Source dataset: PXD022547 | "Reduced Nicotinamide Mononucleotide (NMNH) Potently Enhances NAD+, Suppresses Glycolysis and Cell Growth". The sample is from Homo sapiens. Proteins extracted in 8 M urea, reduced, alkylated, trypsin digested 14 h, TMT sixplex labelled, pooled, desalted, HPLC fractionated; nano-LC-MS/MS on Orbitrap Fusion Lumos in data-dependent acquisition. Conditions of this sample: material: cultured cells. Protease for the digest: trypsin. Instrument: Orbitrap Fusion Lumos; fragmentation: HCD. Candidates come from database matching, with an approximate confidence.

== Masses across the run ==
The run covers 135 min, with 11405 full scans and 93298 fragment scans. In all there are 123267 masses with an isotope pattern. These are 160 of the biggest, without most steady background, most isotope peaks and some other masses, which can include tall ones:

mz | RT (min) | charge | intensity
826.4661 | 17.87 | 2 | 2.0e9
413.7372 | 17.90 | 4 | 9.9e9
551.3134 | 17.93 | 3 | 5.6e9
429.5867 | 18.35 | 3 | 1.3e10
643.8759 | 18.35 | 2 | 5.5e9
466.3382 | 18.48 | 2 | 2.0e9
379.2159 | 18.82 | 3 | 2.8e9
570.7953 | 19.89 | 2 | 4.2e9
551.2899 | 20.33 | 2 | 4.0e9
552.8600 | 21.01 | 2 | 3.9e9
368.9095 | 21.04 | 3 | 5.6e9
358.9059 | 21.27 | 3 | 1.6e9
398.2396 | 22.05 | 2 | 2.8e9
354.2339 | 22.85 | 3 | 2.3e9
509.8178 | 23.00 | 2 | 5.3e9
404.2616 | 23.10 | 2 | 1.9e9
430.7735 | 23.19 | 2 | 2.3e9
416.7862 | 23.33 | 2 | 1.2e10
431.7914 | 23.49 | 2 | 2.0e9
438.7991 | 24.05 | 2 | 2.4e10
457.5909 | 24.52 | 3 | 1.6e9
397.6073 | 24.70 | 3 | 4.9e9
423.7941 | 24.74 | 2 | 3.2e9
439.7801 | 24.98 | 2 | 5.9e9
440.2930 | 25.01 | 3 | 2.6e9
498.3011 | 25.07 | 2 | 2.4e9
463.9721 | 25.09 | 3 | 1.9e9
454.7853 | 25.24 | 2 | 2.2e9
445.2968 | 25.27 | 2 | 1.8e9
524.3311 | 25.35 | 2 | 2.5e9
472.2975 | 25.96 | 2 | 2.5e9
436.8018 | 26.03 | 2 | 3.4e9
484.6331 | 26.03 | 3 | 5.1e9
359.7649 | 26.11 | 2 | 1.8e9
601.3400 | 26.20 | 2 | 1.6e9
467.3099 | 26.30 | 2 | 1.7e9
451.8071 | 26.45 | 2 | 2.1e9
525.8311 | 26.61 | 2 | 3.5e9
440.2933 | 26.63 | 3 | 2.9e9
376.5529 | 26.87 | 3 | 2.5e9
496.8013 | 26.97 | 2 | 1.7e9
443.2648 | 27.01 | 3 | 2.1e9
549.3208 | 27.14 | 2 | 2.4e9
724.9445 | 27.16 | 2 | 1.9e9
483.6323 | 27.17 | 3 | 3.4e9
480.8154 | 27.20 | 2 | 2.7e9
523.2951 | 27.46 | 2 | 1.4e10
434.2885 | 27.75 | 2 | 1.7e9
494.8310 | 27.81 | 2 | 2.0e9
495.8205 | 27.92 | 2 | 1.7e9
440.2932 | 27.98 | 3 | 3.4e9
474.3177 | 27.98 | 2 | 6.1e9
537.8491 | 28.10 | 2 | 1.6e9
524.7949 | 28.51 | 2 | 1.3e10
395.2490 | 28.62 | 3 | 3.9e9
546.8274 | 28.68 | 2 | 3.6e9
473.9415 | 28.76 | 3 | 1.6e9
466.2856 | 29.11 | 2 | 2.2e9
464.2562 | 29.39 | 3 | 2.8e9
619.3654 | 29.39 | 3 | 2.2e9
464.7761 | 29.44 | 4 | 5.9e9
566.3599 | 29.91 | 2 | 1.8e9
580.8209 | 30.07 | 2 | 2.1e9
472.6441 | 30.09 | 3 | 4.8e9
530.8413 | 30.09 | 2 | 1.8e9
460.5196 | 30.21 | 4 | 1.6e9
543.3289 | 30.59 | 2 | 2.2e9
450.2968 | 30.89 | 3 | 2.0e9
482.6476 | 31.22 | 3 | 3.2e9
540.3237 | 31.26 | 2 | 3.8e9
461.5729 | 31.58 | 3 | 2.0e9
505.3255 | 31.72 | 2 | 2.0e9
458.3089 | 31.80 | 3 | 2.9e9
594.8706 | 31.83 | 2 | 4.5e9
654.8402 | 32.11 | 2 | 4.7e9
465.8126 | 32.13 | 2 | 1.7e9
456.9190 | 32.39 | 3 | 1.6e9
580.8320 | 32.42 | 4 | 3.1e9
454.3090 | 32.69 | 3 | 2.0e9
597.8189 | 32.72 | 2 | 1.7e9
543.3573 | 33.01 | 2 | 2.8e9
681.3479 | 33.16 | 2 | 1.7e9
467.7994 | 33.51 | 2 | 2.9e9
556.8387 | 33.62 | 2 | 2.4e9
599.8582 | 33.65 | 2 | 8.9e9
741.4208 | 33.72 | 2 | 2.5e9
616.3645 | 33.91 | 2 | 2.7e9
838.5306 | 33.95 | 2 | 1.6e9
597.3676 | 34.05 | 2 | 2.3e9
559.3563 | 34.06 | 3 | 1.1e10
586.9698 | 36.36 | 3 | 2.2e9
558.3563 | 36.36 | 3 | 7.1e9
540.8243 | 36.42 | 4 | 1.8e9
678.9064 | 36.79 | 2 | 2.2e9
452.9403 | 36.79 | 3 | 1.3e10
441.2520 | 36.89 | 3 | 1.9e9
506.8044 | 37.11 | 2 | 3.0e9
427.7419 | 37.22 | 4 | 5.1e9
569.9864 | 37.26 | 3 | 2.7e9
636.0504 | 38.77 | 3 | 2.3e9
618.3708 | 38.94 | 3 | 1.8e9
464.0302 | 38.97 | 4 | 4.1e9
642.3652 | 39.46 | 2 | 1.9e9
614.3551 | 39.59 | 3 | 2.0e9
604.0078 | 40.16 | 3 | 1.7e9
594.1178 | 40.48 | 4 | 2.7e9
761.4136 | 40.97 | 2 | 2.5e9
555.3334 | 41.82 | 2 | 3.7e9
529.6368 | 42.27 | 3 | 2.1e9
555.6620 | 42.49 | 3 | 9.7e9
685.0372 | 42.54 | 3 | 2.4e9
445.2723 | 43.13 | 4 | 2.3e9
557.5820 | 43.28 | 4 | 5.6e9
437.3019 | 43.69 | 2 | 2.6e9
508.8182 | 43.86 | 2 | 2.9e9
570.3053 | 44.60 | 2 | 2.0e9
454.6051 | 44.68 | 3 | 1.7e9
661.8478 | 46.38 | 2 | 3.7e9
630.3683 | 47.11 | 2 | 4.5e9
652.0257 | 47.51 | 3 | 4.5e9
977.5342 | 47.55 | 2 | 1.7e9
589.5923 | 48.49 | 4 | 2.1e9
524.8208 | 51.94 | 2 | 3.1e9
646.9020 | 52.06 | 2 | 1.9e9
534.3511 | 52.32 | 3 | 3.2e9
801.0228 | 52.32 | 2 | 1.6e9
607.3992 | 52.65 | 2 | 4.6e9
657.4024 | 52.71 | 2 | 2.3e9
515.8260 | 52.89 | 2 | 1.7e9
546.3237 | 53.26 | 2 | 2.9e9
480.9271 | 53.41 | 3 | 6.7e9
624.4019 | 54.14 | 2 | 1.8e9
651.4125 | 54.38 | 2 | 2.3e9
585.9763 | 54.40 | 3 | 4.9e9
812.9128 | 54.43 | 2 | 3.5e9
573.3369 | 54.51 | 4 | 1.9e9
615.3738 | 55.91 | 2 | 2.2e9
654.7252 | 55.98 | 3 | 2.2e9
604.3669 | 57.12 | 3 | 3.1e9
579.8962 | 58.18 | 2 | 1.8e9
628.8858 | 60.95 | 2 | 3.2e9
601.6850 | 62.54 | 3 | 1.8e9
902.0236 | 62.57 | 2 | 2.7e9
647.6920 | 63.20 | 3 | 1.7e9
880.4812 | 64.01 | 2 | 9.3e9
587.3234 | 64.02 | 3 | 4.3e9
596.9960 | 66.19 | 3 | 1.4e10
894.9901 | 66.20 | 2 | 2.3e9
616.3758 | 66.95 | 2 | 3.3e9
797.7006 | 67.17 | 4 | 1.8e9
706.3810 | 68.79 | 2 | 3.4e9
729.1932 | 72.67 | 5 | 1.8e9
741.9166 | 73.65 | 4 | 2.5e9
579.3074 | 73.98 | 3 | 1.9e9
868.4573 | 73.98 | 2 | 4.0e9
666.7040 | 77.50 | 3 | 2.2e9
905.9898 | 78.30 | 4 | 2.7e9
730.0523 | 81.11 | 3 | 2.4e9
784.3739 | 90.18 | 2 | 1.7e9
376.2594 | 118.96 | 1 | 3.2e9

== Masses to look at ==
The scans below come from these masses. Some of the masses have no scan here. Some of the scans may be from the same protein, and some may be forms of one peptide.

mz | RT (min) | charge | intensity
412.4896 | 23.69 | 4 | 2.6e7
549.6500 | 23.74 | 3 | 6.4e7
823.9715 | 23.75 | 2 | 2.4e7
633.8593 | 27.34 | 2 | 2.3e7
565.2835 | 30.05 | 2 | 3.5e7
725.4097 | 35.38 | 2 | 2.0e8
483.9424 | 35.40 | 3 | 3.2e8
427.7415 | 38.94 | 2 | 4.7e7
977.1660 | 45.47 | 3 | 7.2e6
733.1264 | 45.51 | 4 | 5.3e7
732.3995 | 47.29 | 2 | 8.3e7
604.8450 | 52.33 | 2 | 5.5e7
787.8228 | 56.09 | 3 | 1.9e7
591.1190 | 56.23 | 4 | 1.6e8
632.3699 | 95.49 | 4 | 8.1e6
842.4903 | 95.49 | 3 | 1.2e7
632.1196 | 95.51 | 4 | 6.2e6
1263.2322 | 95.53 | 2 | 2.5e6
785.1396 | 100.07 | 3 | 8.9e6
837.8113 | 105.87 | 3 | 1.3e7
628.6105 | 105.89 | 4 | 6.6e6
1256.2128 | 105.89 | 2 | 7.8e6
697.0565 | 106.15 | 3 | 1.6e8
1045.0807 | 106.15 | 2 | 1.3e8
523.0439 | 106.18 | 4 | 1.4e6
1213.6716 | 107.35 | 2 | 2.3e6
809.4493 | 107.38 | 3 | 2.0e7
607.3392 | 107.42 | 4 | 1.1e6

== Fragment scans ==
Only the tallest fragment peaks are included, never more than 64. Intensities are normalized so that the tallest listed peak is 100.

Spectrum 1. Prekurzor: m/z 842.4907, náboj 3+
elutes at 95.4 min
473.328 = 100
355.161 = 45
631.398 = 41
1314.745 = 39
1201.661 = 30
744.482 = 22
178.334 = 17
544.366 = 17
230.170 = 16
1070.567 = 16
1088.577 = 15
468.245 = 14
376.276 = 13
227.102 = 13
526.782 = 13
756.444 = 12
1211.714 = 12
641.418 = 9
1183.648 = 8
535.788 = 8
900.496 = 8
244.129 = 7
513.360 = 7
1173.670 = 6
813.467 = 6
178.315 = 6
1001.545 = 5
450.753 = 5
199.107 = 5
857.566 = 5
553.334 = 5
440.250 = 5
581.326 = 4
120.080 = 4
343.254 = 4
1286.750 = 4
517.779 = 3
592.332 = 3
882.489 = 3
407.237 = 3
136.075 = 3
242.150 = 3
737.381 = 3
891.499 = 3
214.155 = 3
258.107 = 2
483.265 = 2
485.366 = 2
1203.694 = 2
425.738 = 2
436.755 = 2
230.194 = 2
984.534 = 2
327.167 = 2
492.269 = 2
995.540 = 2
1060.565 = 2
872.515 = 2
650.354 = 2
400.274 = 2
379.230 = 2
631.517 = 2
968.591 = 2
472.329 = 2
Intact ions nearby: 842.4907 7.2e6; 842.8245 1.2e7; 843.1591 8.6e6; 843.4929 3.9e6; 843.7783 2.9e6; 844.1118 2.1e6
Peptide candidates:
* [TMT6plex]-LGLQDGSTSLLPEQLLSAPK[TMT6plex] | 99%
Interpreted peaks: 376.28 = y1 +K[TMT6plex] | 473.33 = y2 +P | 544.37 = y3 +A | 631.40 = y4 +S | 744.48 = y5 +L | 857.57 = y6 +L | 1211.71 = y9 +PEQ | 343.25 = b1 +[TMT6plex]-L | 400.27 = b2 +G | 513.36 = b3 +L | 641.42 = b4 +Q | 756.44 = b5 +D | 813.47 = b6 +G | 900.50 = b7 +S | 1001.55 = b8 +T | 1088.58 = b9 +S | 1201.66 = b10 +L | 1314.75 = b11 +L | 968.59 = y7-NH3 | 882.49 = b7-H2O | 1070.57 = b9-H2O | 1183.65 = b10-H2O | 485.37 = a3 | 1173.67 = a10 | 1286.75 = a11 | 199.11 = int PE-CO | 214.16 = int LQ-CO | 227.10 = int PE | 242.15 = int LQ | 258.11 = int EQ | 355.16 = int PEQ | 468.25 = int LPEQ | 581.33 = int PEQLL | 230.17 = intact tag

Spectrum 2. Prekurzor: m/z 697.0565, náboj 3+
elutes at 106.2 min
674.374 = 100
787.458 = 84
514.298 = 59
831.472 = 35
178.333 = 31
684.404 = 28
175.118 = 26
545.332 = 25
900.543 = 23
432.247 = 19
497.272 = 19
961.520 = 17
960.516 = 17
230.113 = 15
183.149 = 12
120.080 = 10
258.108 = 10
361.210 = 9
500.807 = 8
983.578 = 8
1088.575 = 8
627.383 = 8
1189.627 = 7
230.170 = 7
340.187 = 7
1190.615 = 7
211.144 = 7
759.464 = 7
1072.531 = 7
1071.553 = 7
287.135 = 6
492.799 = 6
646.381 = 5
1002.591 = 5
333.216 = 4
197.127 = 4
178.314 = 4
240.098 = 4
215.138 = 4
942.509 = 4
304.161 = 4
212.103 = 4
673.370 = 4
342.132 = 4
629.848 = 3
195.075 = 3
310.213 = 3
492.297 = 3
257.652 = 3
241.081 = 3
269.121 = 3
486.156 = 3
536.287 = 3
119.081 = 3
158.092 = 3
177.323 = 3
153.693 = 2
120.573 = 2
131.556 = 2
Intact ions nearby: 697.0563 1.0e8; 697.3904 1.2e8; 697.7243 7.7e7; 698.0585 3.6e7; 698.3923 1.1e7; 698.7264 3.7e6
Peptide candidates:
* [TMT6plex]-MALELLTQEFGIPIER | 99%
Interpreted peaks: 175.12 = y1 +R | 304.16 = y2 +E | 514.30 = y4 +PI | 257.65 = y4++ | 627.38 = y5 +I | 684.40 = y6 +G | 831.47 = y7 +F | 960.52 = y8 +E | 1088.58 = y9 +Q | 1189.63 = y10 +T | 361.21 = b1 +[TMT6plex]-M | 432.25 = b2 +A | 545.33 = b3 +L | 674.37 = b4 +E | 787.46 = b5 +L | 900.54 = b6 +L | 158.09 = y1-NH3 | 287.14 = y2-NH3 | 497.27 = y4-NH3 | 942.51 = y8-H2O | 1071.55 = y9-NH3 | 983.58 = b7-H2O | 333.22 = a1 | 646.38 = a4 | 759.46 = a5 | 183.15 = int IP-CO | 197.13 = int LT-H2O | 211.14 = int IP | 212.10 = int TQ-H2O | 215.14 = int LT | 230.11 = int TQ | 240.10 = int QE-H2O | 258.11 = int QE | 340.19 = int PIE | 120.08 = imm. F | 230.17 = intact tag | 961.52 = y8 M+1

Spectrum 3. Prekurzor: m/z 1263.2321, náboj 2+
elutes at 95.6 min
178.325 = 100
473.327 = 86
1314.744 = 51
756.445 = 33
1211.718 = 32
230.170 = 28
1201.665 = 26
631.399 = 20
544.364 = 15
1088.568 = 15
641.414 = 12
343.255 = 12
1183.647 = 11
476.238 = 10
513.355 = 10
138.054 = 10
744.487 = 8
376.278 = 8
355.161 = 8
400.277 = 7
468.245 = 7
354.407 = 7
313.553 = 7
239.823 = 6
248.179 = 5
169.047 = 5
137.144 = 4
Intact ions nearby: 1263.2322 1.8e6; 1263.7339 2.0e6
The same neutral mass as scan 1, at another charge and at about the same time. Recurring here: scan 1's b10, b11, y1, y2, y3, y4, y5 and y9.
Peptide candidates:
* [TMT6plex]-LGLQDGSTSLLPEQLLSAPK[TMT6plex] | 99%
Interpreted peaks: 376.28 = y1 +K[TMT6plex] | 473.33 = y2 +P | 544.36 = y3 +A | 631.40 = y4 +S | 744.49 = y5 +L | 1211.72 = y9 | 343.26 = b1 +[TMT6plex]-L | 400.28 = b2 +G | 513.36 = b3 +L | 641.41 = b4 +Q | 756.45 = b5 +D | 1088.57 = b9 | 1201.67 = b10 +L | 1314.74 = b11 +L | 1183.65 = b10-H2O | 355.16 = int PEQ | 468.25 = int LPEQ | 230.17 = intact tag

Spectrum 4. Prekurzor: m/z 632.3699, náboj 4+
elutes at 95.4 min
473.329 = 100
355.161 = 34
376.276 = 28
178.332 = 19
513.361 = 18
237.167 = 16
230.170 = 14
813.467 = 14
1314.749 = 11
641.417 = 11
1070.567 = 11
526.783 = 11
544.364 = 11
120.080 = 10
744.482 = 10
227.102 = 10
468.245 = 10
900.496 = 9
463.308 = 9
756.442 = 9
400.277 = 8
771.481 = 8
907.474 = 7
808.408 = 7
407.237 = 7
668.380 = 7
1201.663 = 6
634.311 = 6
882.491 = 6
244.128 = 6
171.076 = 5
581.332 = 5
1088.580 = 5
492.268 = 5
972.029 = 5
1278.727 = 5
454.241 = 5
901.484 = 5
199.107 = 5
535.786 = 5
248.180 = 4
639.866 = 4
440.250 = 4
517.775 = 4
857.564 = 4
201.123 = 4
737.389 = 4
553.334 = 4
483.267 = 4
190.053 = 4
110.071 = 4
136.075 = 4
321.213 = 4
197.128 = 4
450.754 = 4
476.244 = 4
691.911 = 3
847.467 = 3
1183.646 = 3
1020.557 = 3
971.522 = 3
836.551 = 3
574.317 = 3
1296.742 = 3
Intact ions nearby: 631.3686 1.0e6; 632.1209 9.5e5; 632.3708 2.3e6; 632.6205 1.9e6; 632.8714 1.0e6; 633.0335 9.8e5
Peptide candidates:
* [TMT6plex]-LGLQDGSTSLLPEQLLSAPK[TMT6plex] selected as M+1 | 99%
Interpreted peaks: 376.28 = y1 +K[TMT6plex] | 473.33 = y2 +P | 237.17 = y2++ | 544.36 = y3 +A | 744.48 = y5 +LS | 857.56 = y6 +L | 400.28 = b2 +[TMT6plex]-LG | 513.36 = b3 +L | 641.42 = b4 +Q | 756.44 = b5 +D | 813.47 = b6 +G | 900.50 = b7 +S | 1088.58 = b9 +TS | 1201.66 = b10 +L | 1314.75 = b11 +L | 882.49 = b7-H2O | 1070.57 = b9-H2O | 1183.65 = b10-H2O | 1296.74 = b11-H2O | 199.11 = int PE-CO | 201.12 = int SL | 227.10 = int PE | 355.16 = int PEQ | 468.25 = int LPEQ | 581.33 = int PEQLL | 230.17 = intact tag

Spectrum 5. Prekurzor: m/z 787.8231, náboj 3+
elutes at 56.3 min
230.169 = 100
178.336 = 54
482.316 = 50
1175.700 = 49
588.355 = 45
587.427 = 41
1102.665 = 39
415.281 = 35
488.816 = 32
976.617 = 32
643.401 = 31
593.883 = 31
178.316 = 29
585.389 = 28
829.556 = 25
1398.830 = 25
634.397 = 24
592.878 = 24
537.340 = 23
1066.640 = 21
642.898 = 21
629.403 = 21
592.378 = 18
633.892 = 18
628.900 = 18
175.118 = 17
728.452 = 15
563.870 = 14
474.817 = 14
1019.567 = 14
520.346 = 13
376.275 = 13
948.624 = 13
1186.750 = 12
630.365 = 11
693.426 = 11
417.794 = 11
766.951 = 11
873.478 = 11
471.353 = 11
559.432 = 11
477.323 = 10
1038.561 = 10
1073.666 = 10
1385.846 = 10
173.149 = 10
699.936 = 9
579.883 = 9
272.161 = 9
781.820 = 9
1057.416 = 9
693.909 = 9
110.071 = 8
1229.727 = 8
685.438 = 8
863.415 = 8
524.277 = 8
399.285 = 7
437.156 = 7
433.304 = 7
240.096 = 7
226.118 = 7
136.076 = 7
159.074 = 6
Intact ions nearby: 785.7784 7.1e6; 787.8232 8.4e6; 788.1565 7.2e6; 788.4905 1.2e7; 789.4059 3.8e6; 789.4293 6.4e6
Peptide candidates:
* [TMT6plex]-K[TMT6plex]IEFPLPDEK[TMT6plex]TK[TMT6plex] | 99%
Interpreted peaks: 376.28 = y1 +K[TMT6plex] | 477.32 = y2 +T | 417.79 = y3++ +K[TMT6plex] | 482.32 = y4++ +E | 1175.70 = y6 +PD | 588.36 = y6++ | 1385.85 = y8 +PL | 693.43 = y8++ | 766.95 = y9++ +F | 587.43 = b1 +[TMT6plex]-K[TMT6plex] | 829.56 = b3 +IE | 415.28 = b3++ | 976.62 = b4 +F | 488.82 = b4++ | 1073.67 = b5 +P | 537.34 = b5++ | 1186.75 = b6 +L | 593.88 = b6++ | 1398.83 = b8 +PD | 633.89 = b7-NH3++ | 559.43 = a1 | 948.62 = a4 | 781.82 = parent-H2O+++ | 230.17 = intact tag | 634.40 = b7-NH3++ M+1

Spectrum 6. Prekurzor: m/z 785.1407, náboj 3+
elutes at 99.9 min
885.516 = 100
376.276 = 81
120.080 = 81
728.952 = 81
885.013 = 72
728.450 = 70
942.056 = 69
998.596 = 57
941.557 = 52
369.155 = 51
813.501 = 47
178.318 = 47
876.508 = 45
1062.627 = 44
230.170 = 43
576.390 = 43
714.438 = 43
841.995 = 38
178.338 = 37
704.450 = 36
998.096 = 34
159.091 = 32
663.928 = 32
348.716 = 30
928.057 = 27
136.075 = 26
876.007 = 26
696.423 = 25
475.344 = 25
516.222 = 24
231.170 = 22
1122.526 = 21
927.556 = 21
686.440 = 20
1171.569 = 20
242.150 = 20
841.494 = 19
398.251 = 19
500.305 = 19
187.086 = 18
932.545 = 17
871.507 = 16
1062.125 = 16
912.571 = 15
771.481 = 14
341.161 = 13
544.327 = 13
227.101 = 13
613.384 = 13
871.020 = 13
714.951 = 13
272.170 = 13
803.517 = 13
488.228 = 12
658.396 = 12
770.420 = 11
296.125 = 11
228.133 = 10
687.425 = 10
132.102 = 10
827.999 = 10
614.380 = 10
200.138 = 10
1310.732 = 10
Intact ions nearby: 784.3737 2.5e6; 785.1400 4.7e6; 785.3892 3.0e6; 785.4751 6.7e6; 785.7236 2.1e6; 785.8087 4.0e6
Peptide candidates:
* [TMT6plex]-VGNLTVVGK[TMT6plex]EPESILQVL | 99%
Interpreted peaks: 132.10 = y1 +L | 231.17 = y2 +V | 871.02 = y14++ | 927.56 = y15++ +L | 500.31 = b3 +[TMT6plex]-VGN | 613.38 = b4 +L | 714.44 = b5 +T | 813.50 = b6 +V | 912.57 = b7 +V | 663.93 = b9++ +GK[TMT6plex] | 728.45 = b10++ +E | 841.49 = b12++ +PE | 885.01 = b13++ +S | 941.56 = b14++ +I | 998.10 = b15++ +L | 1062.13 = b16++ +Q | 696.42 = b5-H2O | 876.01 = b13-H2O++ | 876.51 = b13-NH3++ | 932.55 = b14-H2O++ | 686.44 = a5 | 544.33 = int GK[TMT6plex]E | 230.17 = intact tag | 728.95 = b10++ M+1 | 842.00 = b12++ M+1 | 885.52 = b13++ M+1 | 928.06 = y15++ M+1 | 942.06 = b14++ M+1 | 998.60 = b15++ M+1

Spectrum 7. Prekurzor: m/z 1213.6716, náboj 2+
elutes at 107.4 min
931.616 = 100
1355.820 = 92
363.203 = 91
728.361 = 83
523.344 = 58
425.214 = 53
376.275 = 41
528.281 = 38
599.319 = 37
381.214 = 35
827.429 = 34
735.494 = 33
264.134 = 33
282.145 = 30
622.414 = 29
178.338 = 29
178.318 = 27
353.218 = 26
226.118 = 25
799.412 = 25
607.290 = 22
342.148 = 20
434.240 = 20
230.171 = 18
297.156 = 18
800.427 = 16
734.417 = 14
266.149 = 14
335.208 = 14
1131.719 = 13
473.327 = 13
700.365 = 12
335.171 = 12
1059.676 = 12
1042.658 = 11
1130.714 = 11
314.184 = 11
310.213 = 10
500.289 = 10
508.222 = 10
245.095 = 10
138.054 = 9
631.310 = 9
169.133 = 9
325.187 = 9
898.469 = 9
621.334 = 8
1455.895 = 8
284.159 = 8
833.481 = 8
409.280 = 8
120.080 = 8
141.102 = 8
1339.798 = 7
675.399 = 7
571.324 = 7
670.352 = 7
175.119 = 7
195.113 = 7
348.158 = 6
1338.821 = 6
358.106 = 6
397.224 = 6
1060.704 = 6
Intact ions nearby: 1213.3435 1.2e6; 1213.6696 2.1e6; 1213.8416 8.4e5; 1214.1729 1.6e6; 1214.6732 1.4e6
Peptide candidates:
* [Acetyl]-MAPPSVFAEVPQAQPVLVFK[TMT6plex] | 99%
Interpreted peaks: 376.28 = y1 +K[TMT6plex] | 523.34 = y2 +F | 622.41 = y3 +V | 735.49 = y4 +L | 931.62 = y6 +PV | 1059.68 = y7 +Q | 1130.71 = y8 +A | 1355.82 = y10 +PQ | 245.10 = b2 +[Acetyl]-MA | 342.15 = b3 +P | 1042.66 = y7-NH3 | 508.22 = b5-H2O | 607.29 = b6-H2O | 264.13 = int PPS-H2O | 266.15 = int APP | 282.15 = int PPS | 284.16 = int PSV | 297.16 = int PQA | 310.21 = int PVL | 325.19 = int VPQ | 348.16 = int FAE | 381.21 = int PPSV | 409.28 = int PVLV | 425.21 = int PQAQ | 528.28 = int PPSVF | 599.32 = int PPSVFA | 621.33 = int PQAQPV | 631.31 = int PSVFAE | 120.08 = imm. F | 230.17 = intact tag | 1131.72 = y8 M+1

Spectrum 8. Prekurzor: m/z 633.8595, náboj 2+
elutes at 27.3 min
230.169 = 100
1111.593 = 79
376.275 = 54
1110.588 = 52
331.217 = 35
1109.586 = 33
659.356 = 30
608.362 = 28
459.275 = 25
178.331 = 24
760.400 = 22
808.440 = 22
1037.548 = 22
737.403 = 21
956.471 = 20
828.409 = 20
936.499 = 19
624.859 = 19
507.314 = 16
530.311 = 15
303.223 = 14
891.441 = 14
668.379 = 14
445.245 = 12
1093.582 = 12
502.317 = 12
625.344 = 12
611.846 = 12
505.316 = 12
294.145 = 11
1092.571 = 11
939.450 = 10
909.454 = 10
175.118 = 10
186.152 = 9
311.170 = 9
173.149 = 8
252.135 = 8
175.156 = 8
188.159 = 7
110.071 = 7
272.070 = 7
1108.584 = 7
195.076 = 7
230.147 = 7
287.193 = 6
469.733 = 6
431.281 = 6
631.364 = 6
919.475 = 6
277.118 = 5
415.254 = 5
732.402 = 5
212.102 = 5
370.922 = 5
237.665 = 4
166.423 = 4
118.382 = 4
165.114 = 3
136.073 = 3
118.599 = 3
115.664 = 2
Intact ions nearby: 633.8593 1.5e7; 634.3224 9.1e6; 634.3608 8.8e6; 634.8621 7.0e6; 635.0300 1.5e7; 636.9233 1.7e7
Peptide candidates:
* [TMT6plex]-TQAETMK[TMT6plex] | 99%
Interpreted peaks: 376.28 = y1 +K[TMT6plex] | 507.31 = y2 +M | 608.36 = y3 +T | 737.40 = y4 +E | 808.44 = y5 +A | 936.50 = y6 +Q | 331.22 = b1 +[TMT6plex]-T | 459.28 = b2 +Q | 530.31 = b3 +A | 659.36 = b4 +E | 760.40 = b5 +T | 891.44 = b6 +M | 919.48 = y6-NH3 | 303.22 = a1 | 431.28 = a2 | 502.32 = a3 | 732.40 = a5 | 624.86 = parent-H2O++ | 625.34 = parent-NH3++ | 230.17 = intact tag

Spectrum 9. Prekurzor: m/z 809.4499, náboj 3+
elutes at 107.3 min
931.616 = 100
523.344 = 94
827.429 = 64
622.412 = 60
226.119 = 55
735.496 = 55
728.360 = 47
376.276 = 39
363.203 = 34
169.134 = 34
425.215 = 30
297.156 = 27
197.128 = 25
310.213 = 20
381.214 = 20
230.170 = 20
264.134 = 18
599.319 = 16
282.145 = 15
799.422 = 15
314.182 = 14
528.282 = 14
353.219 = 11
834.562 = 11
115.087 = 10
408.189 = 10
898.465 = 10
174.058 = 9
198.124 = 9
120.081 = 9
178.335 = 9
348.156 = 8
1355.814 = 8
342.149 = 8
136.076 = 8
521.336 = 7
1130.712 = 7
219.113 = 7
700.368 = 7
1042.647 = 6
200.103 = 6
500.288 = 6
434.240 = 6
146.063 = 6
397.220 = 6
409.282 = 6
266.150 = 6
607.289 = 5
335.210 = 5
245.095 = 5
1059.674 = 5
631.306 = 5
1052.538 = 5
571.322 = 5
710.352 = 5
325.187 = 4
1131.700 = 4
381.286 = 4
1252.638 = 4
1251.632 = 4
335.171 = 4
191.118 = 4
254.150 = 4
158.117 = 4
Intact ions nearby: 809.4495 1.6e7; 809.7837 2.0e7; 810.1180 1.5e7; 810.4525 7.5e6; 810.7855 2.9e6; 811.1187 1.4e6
Same neutral mass as scan 7, at another charge and at about the same time. Shared peaks include that scan's y1, y2, y3, y4, y6, y7, y8 and y10.
Peptide candidates:
* [Acetyl]-MAPPSVFAEVPQAQPVLVFK[TMT6plex] | 99%
Interpreted peaks: 376.28 = y1 +K[TMT6plex] | 523.34 = y2 +F | 622.41 = y3 +V | 735.50 = y4 +L | 834.56 = y5 +V | 931.62 = y6 +P | 1059.67 = y7 +Q | 1130.71 = y8 +A | 1355.81 = y10 +PQ | 174.06 = b1 +[Acetyl]-M | 245.10 = b2 +A | 342.15 = b3 +P | 1042.65 = y7-NH3 | 607.29 = b6-H2O | 146.06 = a1 | 264.13 = int PPS-H2O | 266.15 = int APP | 282.15 = int PPS | 297.16 = int PQA | 310.21 = int PVL | 325.19 = int VPQ | 348.16 = int FAE | 381.21 = int PPSV | 409.28 = int PVLV | 425.22 = int PQAQ | 528.28 = int PPSVF | 599.32 = int PPSVFA | 631.31 = int PSVFAE | 120.08 = imm. F | 230.17 = intact tag

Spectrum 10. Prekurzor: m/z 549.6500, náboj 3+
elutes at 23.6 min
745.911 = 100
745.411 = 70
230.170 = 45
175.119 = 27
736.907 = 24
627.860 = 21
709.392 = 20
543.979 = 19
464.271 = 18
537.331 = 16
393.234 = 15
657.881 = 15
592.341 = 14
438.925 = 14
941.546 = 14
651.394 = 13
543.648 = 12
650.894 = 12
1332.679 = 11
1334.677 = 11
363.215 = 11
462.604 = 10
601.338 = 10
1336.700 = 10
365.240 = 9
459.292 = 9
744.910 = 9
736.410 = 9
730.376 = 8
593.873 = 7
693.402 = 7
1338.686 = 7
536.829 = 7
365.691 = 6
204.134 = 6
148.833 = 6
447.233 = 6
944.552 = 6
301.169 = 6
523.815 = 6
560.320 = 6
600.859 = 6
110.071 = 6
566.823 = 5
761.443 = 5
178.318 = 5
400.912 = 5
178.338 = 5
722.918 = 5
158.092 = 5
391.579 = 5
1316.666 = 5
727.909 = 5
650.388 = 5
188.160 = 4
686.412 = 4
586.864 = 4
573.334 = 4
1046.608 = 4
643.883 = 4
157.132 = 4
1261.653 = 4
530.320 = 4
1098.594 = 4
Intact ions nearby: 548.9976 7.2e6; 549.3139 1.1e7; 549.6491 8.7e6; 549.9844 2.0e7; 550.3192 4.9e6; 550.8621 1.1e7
Peptide candidates:
* [TMT6plex]-YAHEK[TMT6plex]LNASR | 99%
Interpreted peaks: 175.12 = y1 +R | 447.23 = y4 +NAS | 560.32 = y5 +L | 459.29 = y6++ +K[TMT6plex] | 1046.61 = y7 +E | 523.82 = y7++ | 592.34 = y8++ +H | 627.86 = y9++ +A | 393.23 = b1 +[TMT6plex]-Y | 464.27 = b2 +A | 601.34 = b3 +H | 301.17 = b3++ | 730.38 = b4 +E | 365.69 = b4++ | 600.86 = b6++ +K[TMT6plex]L | 657.88 = b7++ +N | 693.40 = b8++ +A | 736.91 = b9++ +S | 158.09 = y1-NH3 | 727.91 = b9-H2O++ | 365.24 = a1 | 573.33 = a3 | 543.65 = parent-H2O+++ | 543.98 = parent-NH3+++ | 110.07 = imm. H | 230.17 = intact tag

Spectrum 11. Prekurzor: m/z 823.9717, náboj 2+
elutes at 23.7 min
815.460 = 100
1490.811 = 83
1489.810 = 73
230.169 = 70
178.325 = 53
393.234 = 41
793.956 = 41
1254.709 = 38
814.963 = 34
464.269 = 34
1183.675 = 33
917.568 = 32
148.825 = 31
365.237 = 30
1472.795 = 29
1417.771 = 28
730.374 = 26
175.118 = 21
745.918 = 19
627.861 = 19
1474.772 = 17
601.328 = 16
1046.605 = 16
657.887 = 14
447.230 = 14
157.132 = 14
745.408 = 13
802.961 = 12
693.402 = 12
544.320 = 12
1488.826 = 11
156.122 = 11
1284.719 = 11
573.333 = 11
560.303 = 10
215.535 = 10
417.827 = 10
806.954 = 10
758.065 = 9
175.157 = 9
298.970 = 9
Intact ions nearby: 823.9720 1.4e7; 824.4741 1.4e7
Same neutral mass as scan 10, in a different charge state and at about the same time. The peaks in common include that scan's b3, b4, b7++, b8++, y1, y4, y7 and y9++.
Peptide candidates:
* [TMT6plex]-YAHEK[TMT6plex]LNASR | 99%
Interpreted peaks: 175.12 = y1 +R | 447.23 = y4 +NAS | 917.57 = y6 +K[TMT6plex]L | 1046.61 = y7 +E | 1183.68 = y8 +H | 1254.71 = y9 +A | 627.86 = y9++ | 393.23 = b1 +[TMT6plex]-Y | 464.27 = b2 +A | 601.33 = b3 +H | 730.37 = b4 +E | 544.32 = b5++ +K[TMT6plex] | 657.89 = b7++ +LN | 693.40 = b8++ +A | 365.24 = a1 | 573.33 = a3 | 814.96 = parent-H2O++ | 815.46 = parent-NH3++ | 230.17 = intact tag

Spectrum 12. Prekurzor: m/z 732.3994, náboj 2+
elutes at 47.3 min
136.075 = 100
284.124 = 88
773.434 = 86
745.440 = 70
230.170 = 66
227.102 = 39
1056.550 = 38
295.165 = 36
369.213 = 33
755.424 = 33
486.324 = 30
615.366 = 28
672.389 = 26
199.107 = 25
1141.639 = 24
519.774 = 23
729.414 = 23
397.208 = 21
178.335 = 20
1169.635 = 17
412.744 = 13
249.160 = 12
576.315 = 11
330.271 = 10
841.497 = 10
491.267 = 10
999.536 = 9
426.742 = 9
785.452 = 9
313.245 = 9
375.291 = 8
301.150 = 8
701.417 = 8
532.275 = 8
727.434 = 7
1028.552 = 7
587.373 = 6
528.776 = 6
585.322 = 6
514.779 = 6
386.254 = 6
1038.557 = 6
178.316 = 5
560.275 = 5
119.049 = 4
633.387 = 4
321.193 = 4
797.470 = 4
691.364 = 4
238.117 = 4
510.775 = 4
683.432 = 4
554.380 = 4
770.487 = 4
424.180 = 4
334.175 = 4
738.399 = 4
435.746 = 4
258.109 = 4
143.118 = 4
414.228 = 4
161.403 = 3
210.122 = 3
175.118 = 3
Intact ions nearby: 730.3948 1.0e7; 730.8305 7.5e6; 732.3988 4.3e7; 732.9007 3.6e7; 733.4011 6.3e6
Peptide candidates:
* K[TMT6plex]QEGTPEGLYL | 90%
Interpreted peaks: 295.17 = y2 +YL | 691.36 = y6 | 486.32 = b2 +K[TMT6plex]Q | 615.37 = b3 +E | 672.39 = b4 +G | 773.43 = b5 +T | 435.75 = b6++ +P | 999.54 = b7 +E | 1056.55 = b8 +G | 528.78 = b8++ | 1169.64 = b9 +L | 585.32 = b9++ | 755.42 = b5-H2O | 426.74 = b6-H2O++ | 491.27 = b7-H2O++ | 519.77 = b8-H2O++ | 576.32 = b9-H2O++ | 330.27 = a1 | 587.37 = a3 | 745.44 = a5 | 1028.55 = a8 | 1141.64 = a9 | 199.11 = int TP | 227.10 = int PE | 258.11 = int QE | 284.12 = int PEG | 334.18 = int GLY | 397.21 = int PEGL | 136.08 = imm. Y | 230.17 = intact tag

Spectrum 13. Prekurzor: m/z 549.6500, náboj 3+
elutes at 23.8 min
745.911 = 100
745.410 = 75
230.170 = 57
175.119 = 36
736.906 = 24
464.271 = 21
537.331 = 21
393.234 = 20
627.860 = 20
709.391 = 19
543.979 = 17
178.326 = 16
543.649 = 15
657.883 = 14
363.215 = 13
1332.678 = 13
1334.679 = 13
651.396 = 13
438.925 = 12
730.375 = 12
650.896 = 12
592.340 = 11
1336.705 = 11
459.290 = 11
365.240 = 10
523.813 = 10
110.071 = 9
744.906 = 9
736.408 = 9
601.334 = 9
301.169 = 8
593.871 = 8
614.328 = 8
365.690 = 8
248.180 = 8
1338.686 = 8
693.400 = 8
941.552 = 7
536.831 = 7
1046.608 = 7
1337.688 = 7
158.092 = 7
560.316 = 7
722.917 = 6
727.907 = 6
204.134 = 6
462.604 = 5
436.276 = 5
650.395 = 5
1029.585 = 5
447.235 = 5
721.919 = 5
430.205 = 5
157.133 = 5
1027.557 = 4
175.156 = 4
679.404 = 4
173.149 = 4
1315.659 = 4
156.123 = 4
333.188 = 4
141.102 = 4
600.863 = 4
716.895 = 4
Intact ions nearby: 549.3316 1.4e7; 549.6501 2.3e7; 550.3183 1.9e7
The same precursor as scan 10 and at about the same time. Recurring here: that scan's y1, y4, y5, y6++, y7, y7++, y8++ and y9++.
Peptide candidates:
* [TMT6plex]-YAHEK[TMT6plex]LNASR | 99%
Interpreted peaks: 175.12 = y1 +R | 333.19 = y3 +AS | 447.24 = y4 +N | 560.32 = y5 +L | 459.29 = y6++ +K[TMT6plex] | 1046.61 = y7 +E | 523.81 = y7++ | 592.34 = y8++ +H | 627.86 = y9++ +A | 393.23 = b1 +[TMT6plex]-Y | 464.27 = b2 +A | 601.33 = b3 +H | 301.17 = b3++ | 730.38 = b4 +E | 365.69 = b4++ | 600.86 = b6++ +K[TMT6plex]L | 657.88 = b7++ +N | 693.40 = b8++ +A | 158.09 = y1-NH3 | 430.21 = y4-NH3 | 1029.59 = y7-NH3 | 727.91 = b9-H2O++ | 365.24 = a1 | 436.28 = a2 | 543.65 = parent-H2O+++ | 543.98 = parent-NH3+++ | 110.07 = imm. H | 230.17 = intact tag

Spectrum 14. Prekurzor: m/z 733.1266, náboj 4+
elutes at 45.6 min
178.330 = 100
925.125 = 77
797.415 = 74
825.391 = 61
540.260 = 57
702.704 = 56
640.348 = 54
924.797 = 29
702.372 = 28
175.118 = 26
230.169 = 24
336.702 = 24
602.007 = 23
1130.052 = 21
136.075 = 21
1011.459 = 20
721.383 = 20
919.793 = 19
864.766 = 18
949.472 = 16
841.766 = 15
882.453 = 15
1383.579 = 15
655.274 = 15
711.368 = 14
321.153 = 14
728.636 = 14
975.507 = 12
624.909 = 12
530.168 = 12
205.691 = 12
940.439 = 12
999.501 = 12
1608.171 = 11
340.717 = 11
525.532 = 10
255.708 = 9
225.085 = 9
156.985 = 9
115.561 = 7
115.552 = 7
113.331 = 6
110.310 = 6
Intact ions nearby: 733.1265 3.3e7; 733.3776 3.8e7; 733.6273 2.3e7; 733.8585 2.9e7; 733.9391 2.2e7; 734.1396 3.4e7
Peptide candidates:
* [TMT6plex]-GTGARPYTGK[TMT6plex]VGAEDADGIDMAYR | 90%
Interpreted peaks: 175.12 = y1 +R | 540.26 = y4 +MAY | 655.27 = y5 +D | 825.39 = y7 +GI | 1011.46 = y9 +AD | 1383.58 = y13 | 999.50 = y17++ | 336.70 = b5++ | 602.01 = b14+++ | 640.35 = b15+++ +D | 702.37 = b17+++ +AD | 721.38 = b18+++ +G | 797.42 = b20+++ +ID | 864.77 = b22+++ +MA | 321.15 = y2-NH3 | 940.44 = y16-NH3++ | 728.64 = parent-H2O++++ | 136.08 = imm. Y | 230.17 = intact tag | 702.70 = b17+++ M+1

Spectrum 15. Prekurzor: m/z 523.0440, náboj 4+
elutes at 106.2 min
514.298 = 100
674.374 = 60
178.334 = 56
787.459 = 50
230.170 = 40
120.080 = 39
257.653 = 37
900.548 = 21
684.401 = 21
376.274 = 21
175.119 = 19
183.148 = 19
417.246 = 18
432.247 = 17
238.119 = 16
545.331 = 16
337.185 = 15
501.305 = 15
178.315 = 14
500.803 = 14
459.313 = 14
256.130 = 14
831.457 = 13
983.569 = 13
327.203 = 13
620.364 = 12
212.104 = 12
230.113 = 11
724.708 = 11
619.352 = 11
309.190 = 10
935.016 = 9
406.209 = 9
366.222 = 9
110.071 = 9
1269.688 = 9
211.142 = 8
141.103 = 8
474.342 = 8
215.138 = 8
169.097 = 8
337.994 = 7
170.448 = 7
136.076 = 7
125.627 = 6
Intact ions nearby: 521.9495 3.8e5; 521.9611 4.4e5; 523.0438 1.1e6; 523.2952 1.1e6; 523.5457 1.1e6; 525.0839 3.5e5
Same neutral mass as scan 2, in a different charge state and at about the same time. The peaks in common include scan 2's b3, b4, b5, b6, y1, y4, y4++ and y6.
Peptide candidates:
* [TMT6plex]-MALELLTQEFGIPIER | 99%
Interpreted peaks: 175.12 = y1 +R | 417.25 = y3 +IE | 514.30 = y4 +P | 257.65 = y4++ | 684.40 = y6 +GI | 432.25 = b2 +[TMT6plex]-MA | 545.33 = b3 +L | 674.37 = b4 +E | 787.46 = b5 +L | 900.55 = b6 +L | 183.15 = int IP-CO | 211.14 = int IP | 212.10 = int TQ-H2O | 215.14 = int LT | 230.11 = int TQ | 120.08 = imm. F | 230.17 = intact tag

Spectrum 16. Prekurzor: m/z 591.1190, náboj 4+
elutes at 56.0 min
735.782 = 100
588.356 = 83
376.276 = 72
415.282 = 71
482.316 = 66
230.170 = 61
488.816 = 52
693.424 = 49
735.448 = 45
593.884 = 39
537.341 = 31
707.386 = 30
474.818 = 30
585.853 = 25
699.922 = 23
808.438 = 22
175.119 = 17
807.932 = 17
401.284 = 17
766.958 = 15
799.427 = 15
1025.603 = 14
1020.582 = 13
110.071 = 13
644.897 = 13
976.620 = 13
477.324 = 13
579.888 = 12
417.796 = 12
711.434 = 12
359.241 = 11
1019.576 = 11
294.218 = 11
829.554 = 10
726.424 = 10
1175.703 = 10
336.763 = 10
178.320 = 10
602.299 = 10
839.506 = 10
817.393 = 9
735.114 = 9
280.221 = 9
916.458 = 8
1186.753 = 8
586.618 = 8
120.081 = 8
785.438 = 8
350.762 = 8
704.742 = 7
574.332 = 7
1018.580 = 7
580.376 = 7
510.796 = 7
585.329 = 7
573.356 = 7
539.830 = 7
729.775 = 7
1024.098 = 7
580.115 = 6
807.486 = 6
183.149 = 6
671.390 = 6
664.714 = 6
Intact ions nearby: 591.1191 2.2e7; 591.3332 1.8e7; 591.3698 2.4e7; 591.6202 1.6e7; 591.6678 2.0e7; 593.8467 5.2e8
Same neutral mass as scan 5, at another charge and at about the same time. Recurring here: that scan's y1, y2, y3++, y4++, y6, y6++, y8++ and y9++.
Peptide candidates:
* [TMT6plex]-K[TMT6plex]IEFPLPDEK[TMT6plex]TK[TMT6plex] | 99%
Interpreted peaks: 376.28 = y1 +K[TMT6plex] | 477.32 = y2 +T | 417.80 = y3++ +K[TMT6plex] | 482.32 = y4++ +E | 539.83 = y5++ +D | 1175.70 = y6 +P | 588.36 = y6++ | 644.90 = y7++ +L | 693.42 = y8++ +P | 766.96 = y9++ +F | 294.22 = b1++ +[TMT6plex]-K[TMT6plex] | 350.76 = b2++ +I | 829.55 = b3 +E | 415.28 = b3++ | 976.62 = b4 +F | 488.82 = b4++ | 537.34 = b5++ +P | 1186.75 = b6 +L | 593.88 = b6++ | 699.92 = b8++ +PD | 586.62 = parent-H2O++++ | 120.08 = imm. F | 230.17 = intact tag

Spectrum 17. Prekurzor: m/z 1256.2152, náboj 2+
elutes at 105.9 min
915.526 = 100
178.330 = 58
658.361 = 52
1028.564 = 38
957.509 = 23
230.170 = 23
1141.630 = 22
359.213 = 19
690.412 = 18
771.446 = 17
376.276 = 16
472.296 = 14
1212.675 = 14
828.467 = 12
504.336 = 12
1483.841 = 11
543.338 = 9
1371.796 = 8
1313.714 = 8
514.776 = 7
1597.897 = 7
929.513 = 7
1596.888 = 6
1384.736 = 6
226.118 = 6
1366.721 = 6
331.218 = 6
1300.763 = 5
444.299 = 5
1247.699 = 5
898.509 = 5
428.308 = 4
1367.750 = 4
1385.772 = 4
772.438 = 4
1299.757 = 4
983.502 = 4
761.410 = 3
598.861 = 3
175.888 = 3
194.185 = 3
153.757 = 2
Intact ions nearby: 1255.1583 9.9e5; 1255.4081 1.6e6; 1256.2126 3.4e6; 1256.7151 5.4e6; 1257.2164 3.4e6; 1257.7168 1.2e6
Peptide candidates:
* [TMT6plex]-EIADLGEALATAVIPQWQK[TMT6plex] | 99%
Interpreted peaks: 376.28 = y1 +K[TMT6plex] | 504.34 = y2 +Q | 690.41 = y3 +W | 915.53 = y5 +PQ | 1299.76 = y9 | 359.21 = b1 +[TMT6plex]-E | 472.30 = b2 +I | 543.34 = b3 +A | 658.36 = b4 +D | 771.45 = b5 +L | 828.47 = b6 +G | 957.51 = b7 +E | 1141.63 = b9 +AL | 1212.68 = b10 +A | 1313.71 = b11 +T | 1384.74 = b12 +A | 1596.89 = b14 +VI | 898.51 = y5-NH3 | 331.22 = a1 | 444.30 = a2 | 929.51 = a7 | 1247.70 = parent-NH3++ | 226.12 = int PQ | 230.17 = intact tag | 1300.76 = y9 M+1 | 1597.90 = b14 M+1

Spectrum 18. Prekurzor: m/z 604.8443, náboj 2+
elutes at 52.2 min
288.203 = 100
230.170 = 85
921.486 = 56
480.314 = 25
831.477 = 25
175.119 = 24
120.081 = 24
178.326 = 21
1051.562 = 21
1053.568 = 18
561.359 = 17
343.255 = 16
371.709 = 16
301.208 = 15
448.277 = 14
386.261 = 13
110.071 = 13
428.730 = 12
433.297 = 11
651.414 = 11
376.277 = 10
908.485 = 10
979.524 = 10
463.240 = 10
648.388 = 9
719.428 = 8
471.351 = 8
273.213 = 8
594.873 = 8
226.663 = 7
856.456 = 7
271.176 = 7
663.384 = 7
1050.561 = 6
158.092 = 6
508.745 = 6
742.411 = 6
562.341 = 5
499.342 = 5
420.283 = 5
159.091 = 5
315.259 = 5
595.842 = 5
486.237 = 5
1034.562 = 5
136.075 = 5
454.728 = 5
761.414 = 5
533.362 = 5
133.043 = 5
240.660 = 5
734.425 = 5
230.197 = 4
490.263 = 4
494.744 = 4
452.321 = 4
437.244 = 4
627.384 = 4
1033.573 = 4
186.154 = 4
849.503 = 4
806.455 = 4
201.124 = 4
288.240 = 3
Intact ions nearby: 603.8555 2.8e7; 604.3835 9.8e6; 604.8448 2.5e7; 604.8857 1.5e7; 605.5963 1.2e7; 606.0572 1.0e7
Peptide candidates:
* [TMT6plex]-AFLSASDLR | 99%
Interpreted peaks: 175.12 = y1 +R | 288.20 = y2 +L | 490.26 = y4 +SD | 761.41 = y7 +LSA | 908.49 = y8 +F | 301.21 = b1 +[TMT6plex]-A | 448.28 = b2 +F | 561.36 = b3 +L | 648.39 = b4 +S | 719.43 = b5 +A | 806.46 = b6 +S | 921.49 = b7 +D | 1034.56 = b8 +L | 158.09 = y1-NH3 | 271.18 = y2-NH3 | 273.21 = a1 | 420.28 = a2 | 533.36 = a3 | 595.84 = parent-H2O++ | 201.12 = int LS | 120.08 = imm. F | 230.17 = intact tag

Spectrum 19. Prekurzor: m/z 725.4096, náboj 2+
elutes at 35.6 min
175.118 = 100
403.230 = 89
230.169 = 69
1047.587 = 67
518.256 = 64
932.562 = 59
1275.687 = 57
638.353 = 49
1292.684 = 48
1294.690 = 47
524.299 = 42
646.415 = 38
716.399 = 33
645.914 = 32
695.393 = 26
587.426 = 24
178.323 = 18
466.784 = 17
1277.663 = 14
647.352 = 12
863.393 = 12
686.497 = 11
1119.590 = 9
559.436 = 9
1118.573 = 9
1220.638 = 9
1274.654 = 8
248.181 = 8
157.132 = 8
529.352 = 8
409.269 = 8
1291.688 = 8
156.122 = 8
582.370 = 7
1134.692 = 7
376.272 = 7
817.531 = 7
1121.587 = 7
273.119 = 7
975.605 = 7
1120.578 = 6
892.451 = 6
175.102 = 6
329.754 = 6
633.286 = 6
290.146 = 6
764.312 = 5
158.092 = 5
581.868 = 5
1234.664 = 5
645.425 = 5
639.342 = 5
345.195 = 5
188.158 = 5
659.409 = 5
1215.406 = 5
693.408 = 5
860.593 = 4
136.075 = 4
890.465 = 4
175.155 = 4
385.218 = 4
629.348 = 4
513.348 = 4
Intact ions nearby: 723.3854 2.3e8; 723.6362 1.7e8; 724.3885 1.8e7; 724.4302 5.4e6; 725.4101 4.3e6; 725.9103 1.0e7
Peptide candidates:
* [TMT6plex]-K[TMT6plex]VMDDLDR | 99%
Interpreted peaks: 175.12 = y1 +R | 290.15 = y2 +D | 403.23 = y3 +L | 518.26 = y4 +D | 633.29 = y5 +D | 764.31 = y6 +M | 863.39 = y7 +V | 587.43 = b1 +[TMT6plex]-K[TMT6plex] | 686.50 = b2 +V | 817.53 = b3 +M | 932.56 = b4 +D | 466.78 = b4++ | 1047.59 = b5 +D | 524.30 = b5++ | 1275.69 = b7 +LD | 638.35 = b7++ | 158.09 = y1-NH3 | 273.12 = y2-NH3 | 385.22 = y3-H2O | 629.35 = b7-H2O++ | 559.44 = a1 | 716.40 = parent-H2O++ | 230.17 = intact tag

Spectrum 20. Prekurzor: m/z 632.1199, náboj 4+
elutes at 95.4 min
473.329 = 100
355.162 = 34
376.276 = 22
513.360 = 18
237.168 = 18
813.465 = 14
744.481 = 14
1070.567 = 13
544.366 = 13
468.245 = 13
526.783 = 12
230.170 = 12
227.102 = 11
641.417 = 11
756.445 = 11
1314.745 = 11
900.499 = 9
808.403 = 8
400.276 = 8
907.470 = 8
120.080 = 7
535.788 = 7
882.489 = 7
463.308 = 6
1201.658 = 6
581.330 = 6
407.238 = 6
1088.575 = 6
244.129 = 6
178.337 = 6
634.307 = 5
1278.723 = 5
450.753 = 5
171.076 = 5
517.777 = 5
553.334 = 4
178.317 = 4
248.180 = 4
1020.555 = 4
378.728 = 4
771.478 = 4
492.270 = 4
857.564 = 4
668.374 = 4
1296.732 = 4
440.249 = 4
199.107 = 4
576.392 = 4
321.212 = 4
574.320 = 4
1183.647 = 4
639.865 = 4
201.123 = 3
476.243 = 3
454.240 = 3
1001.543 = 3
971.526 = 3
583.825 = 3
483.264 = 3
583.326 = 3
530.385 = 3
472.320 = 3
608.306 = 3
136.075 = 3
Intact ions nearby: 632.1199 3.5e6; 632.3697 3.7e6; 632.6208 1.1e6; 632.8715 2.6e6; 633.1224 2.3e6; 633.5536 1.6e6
Same neutral mass as scan 1, in a different charge state and at about the same time. Shared peaks include that scan's b9, b10, b11, y1, y2, y3, y5 and y6.
Peptide candidates:
* [TMT6plex]-LGLQDGSTSLLPEQLLSAPK[TMT6plex] | 99%
Interpreted peaks: 376.28 = y1 +K[TMT6plex] | 473.33 = y2 +P | 237.17 = y2++ | 544.37 = y3 +A | 744.48 = y5 +LS | 857.56 = y6 +L | 400.28 = b2 +[TMT6plex]-LG | 513.36 = b3 +L | 641.42 = b4 +Q | 756.45 = b5 +D | 813.47 = b6 +G | 900.50 = b7 +S | 1001.54 = b8 +T | 1088.58 = b9 +S | 1201.66 = b10 +L | 1314.75 = b11 +L | 882.49 = b7-H2O | 1070.57 = b9-H2O | 1183.65 = b10-H2O | 1296.73 = b11-H2O | 199.11 = int PE-CO | 201.12 = int SL | 227.10 = int PE | 355.16 = int PEQ | 468.25 = int LPEQ | 581.33 = int PEQLL | 230.17 = intact tag

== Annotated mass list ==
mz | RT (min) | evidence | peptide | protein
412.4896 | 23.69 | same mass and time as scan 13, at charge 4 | [TMT6plex]-YAHEK[TMT6plex]LNASR | AARS1
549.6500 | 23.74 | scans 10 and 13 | [TMT6plex]-YAHEK[TMT6plex]LNASR | AARS1
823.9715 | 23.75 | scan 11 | [TMT6plex]-YAHEK[TMT6plex]LNASR | AARS1
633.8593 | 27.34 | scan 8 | [TMT6plex]-TQAETMK[TMT6plex] | GORAB
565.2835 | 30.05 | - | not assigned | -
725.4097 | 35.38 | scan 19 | [TMT6plex]-K[TMT6plex]VMDDLDR | AARS1
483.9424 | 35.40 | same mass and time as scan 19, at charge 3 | [TMT6plex]-K[TMT6plex]VMDDLDR | AARS1
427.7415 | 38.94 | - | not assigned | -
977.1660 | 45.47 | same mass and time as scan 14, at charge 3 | [TMT6plex]-GTGARPYTGK[TMT6plex]VGAEDADGIDMAYR | AARS1
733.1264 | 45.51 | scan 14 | [TMT6plex]-GTGARPYTGK[TMT6plex]VGAEDADGIDMAYR | AARS1
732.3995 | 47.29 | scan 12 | K[TMT6plex]QEGTPEGLYL | PSMC1
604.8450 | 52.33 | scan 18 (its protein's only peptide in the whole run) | [TMT6plex]-AFLSASDLR | ZNF668 (rests on one peptide)
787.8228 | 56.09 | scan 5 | [TMT6plex]-K[TMT6plex]IEFPLPDEK[TMT6plex]TK[TMT6plex] | PSMC1
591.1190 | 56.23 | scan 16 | [TMT6plex]-K[TMT6plex]IEFPLPDEK[TMT6plex]TK[TMT6plex] | PSMC1
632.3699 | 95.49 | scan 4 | [TMT6plex]-LGLQDGSTSLLPEQLLSAPK[TMT6plex] selected as M+1 | GORAB
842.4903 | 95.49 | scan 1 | [TMT6plex]-LGLQDGSTSLLPEQLLSAPK[TMT6plex] | GORAB
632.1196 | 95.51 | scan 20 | [TMT6plex]-LGLQDGSTSLLPEQLLSAPK[TMT6plex] | GORAB
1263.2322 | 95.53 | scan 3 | [TMT6plex]-LGLQDGSTSLLPEQLLSAPK[TMT6plex] | GORAB
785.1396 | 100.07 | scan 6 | [TMT6plex]-VGNLTVVGK[TMT6plex]EPESILQVL | GOT1
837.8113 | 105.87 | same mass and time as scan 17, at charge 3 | [TMT6plex]-EIADLGEALATAVIPQWQK[TMT6plex] | AARS1
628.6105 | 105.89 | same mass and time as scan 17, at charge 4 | [TMT6plex]-EIADLGEALATAVIPQWQK[TMT6plex] | AARS1
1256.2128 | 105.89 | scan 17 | [TMT6plex]-EIADLGEALATAVIPQWQK[TMT6plex] | AARS1
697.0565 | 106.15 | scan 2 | [TMT6plex]-MALELLTQEFGIPIER | AARS1
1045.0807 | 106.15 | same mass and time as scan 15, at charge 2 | [TMT6plex]-MALELLTQEFGIPIER | AARS1
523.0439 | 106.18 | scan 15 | [TMT6plex]-MALELLTQEFGIPIER | AARS1
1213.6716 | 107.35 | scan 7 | [Acetyl]-MAPPSVFAEVPQAQPVLVFK[TMT6plex] | GOT1
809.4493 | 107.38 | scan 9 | [Acetyl]-MAPPSVFAEVPQAQPVLVFK[TMT6plex] | GOT1
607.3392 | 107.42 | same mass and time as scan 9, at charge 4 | [Acetyl]-MAPPSVFAEVPQAQPVLVFK[TMT6plex] | GOT1

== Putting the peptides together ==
- Scans 1, 3, 4, 8 and 20: 2 peptides of RAB6-interacting golgin (GORAB, Q5T7V8). These scans cover residues 51-70 and 178-184 of its 369 residues.
- Scans 2, 10, 11, 13, 14, 15, 17 and 19: 5 peptides of Alanine--tRNA ligase, cytoplasmic (AARS1, P49588). These scans cover residues 117-132, 273-296, 334-343, 794-812 and 824-831 of its 968 residues.
- Scans 5, 12 and 16: 2 peptides of 26S proteasome regulatory subunit 4 (PSMC1, P62191). These scans cover residues 350-361 and 430-440 of its 440 residues.
- Scans 6, 7 and 9: 2 peptides of Aspartate aminotransferase, cytoplasmic (GOT1, P17174). These scans cover residues 1-20 and 268-285 of its 413 residues.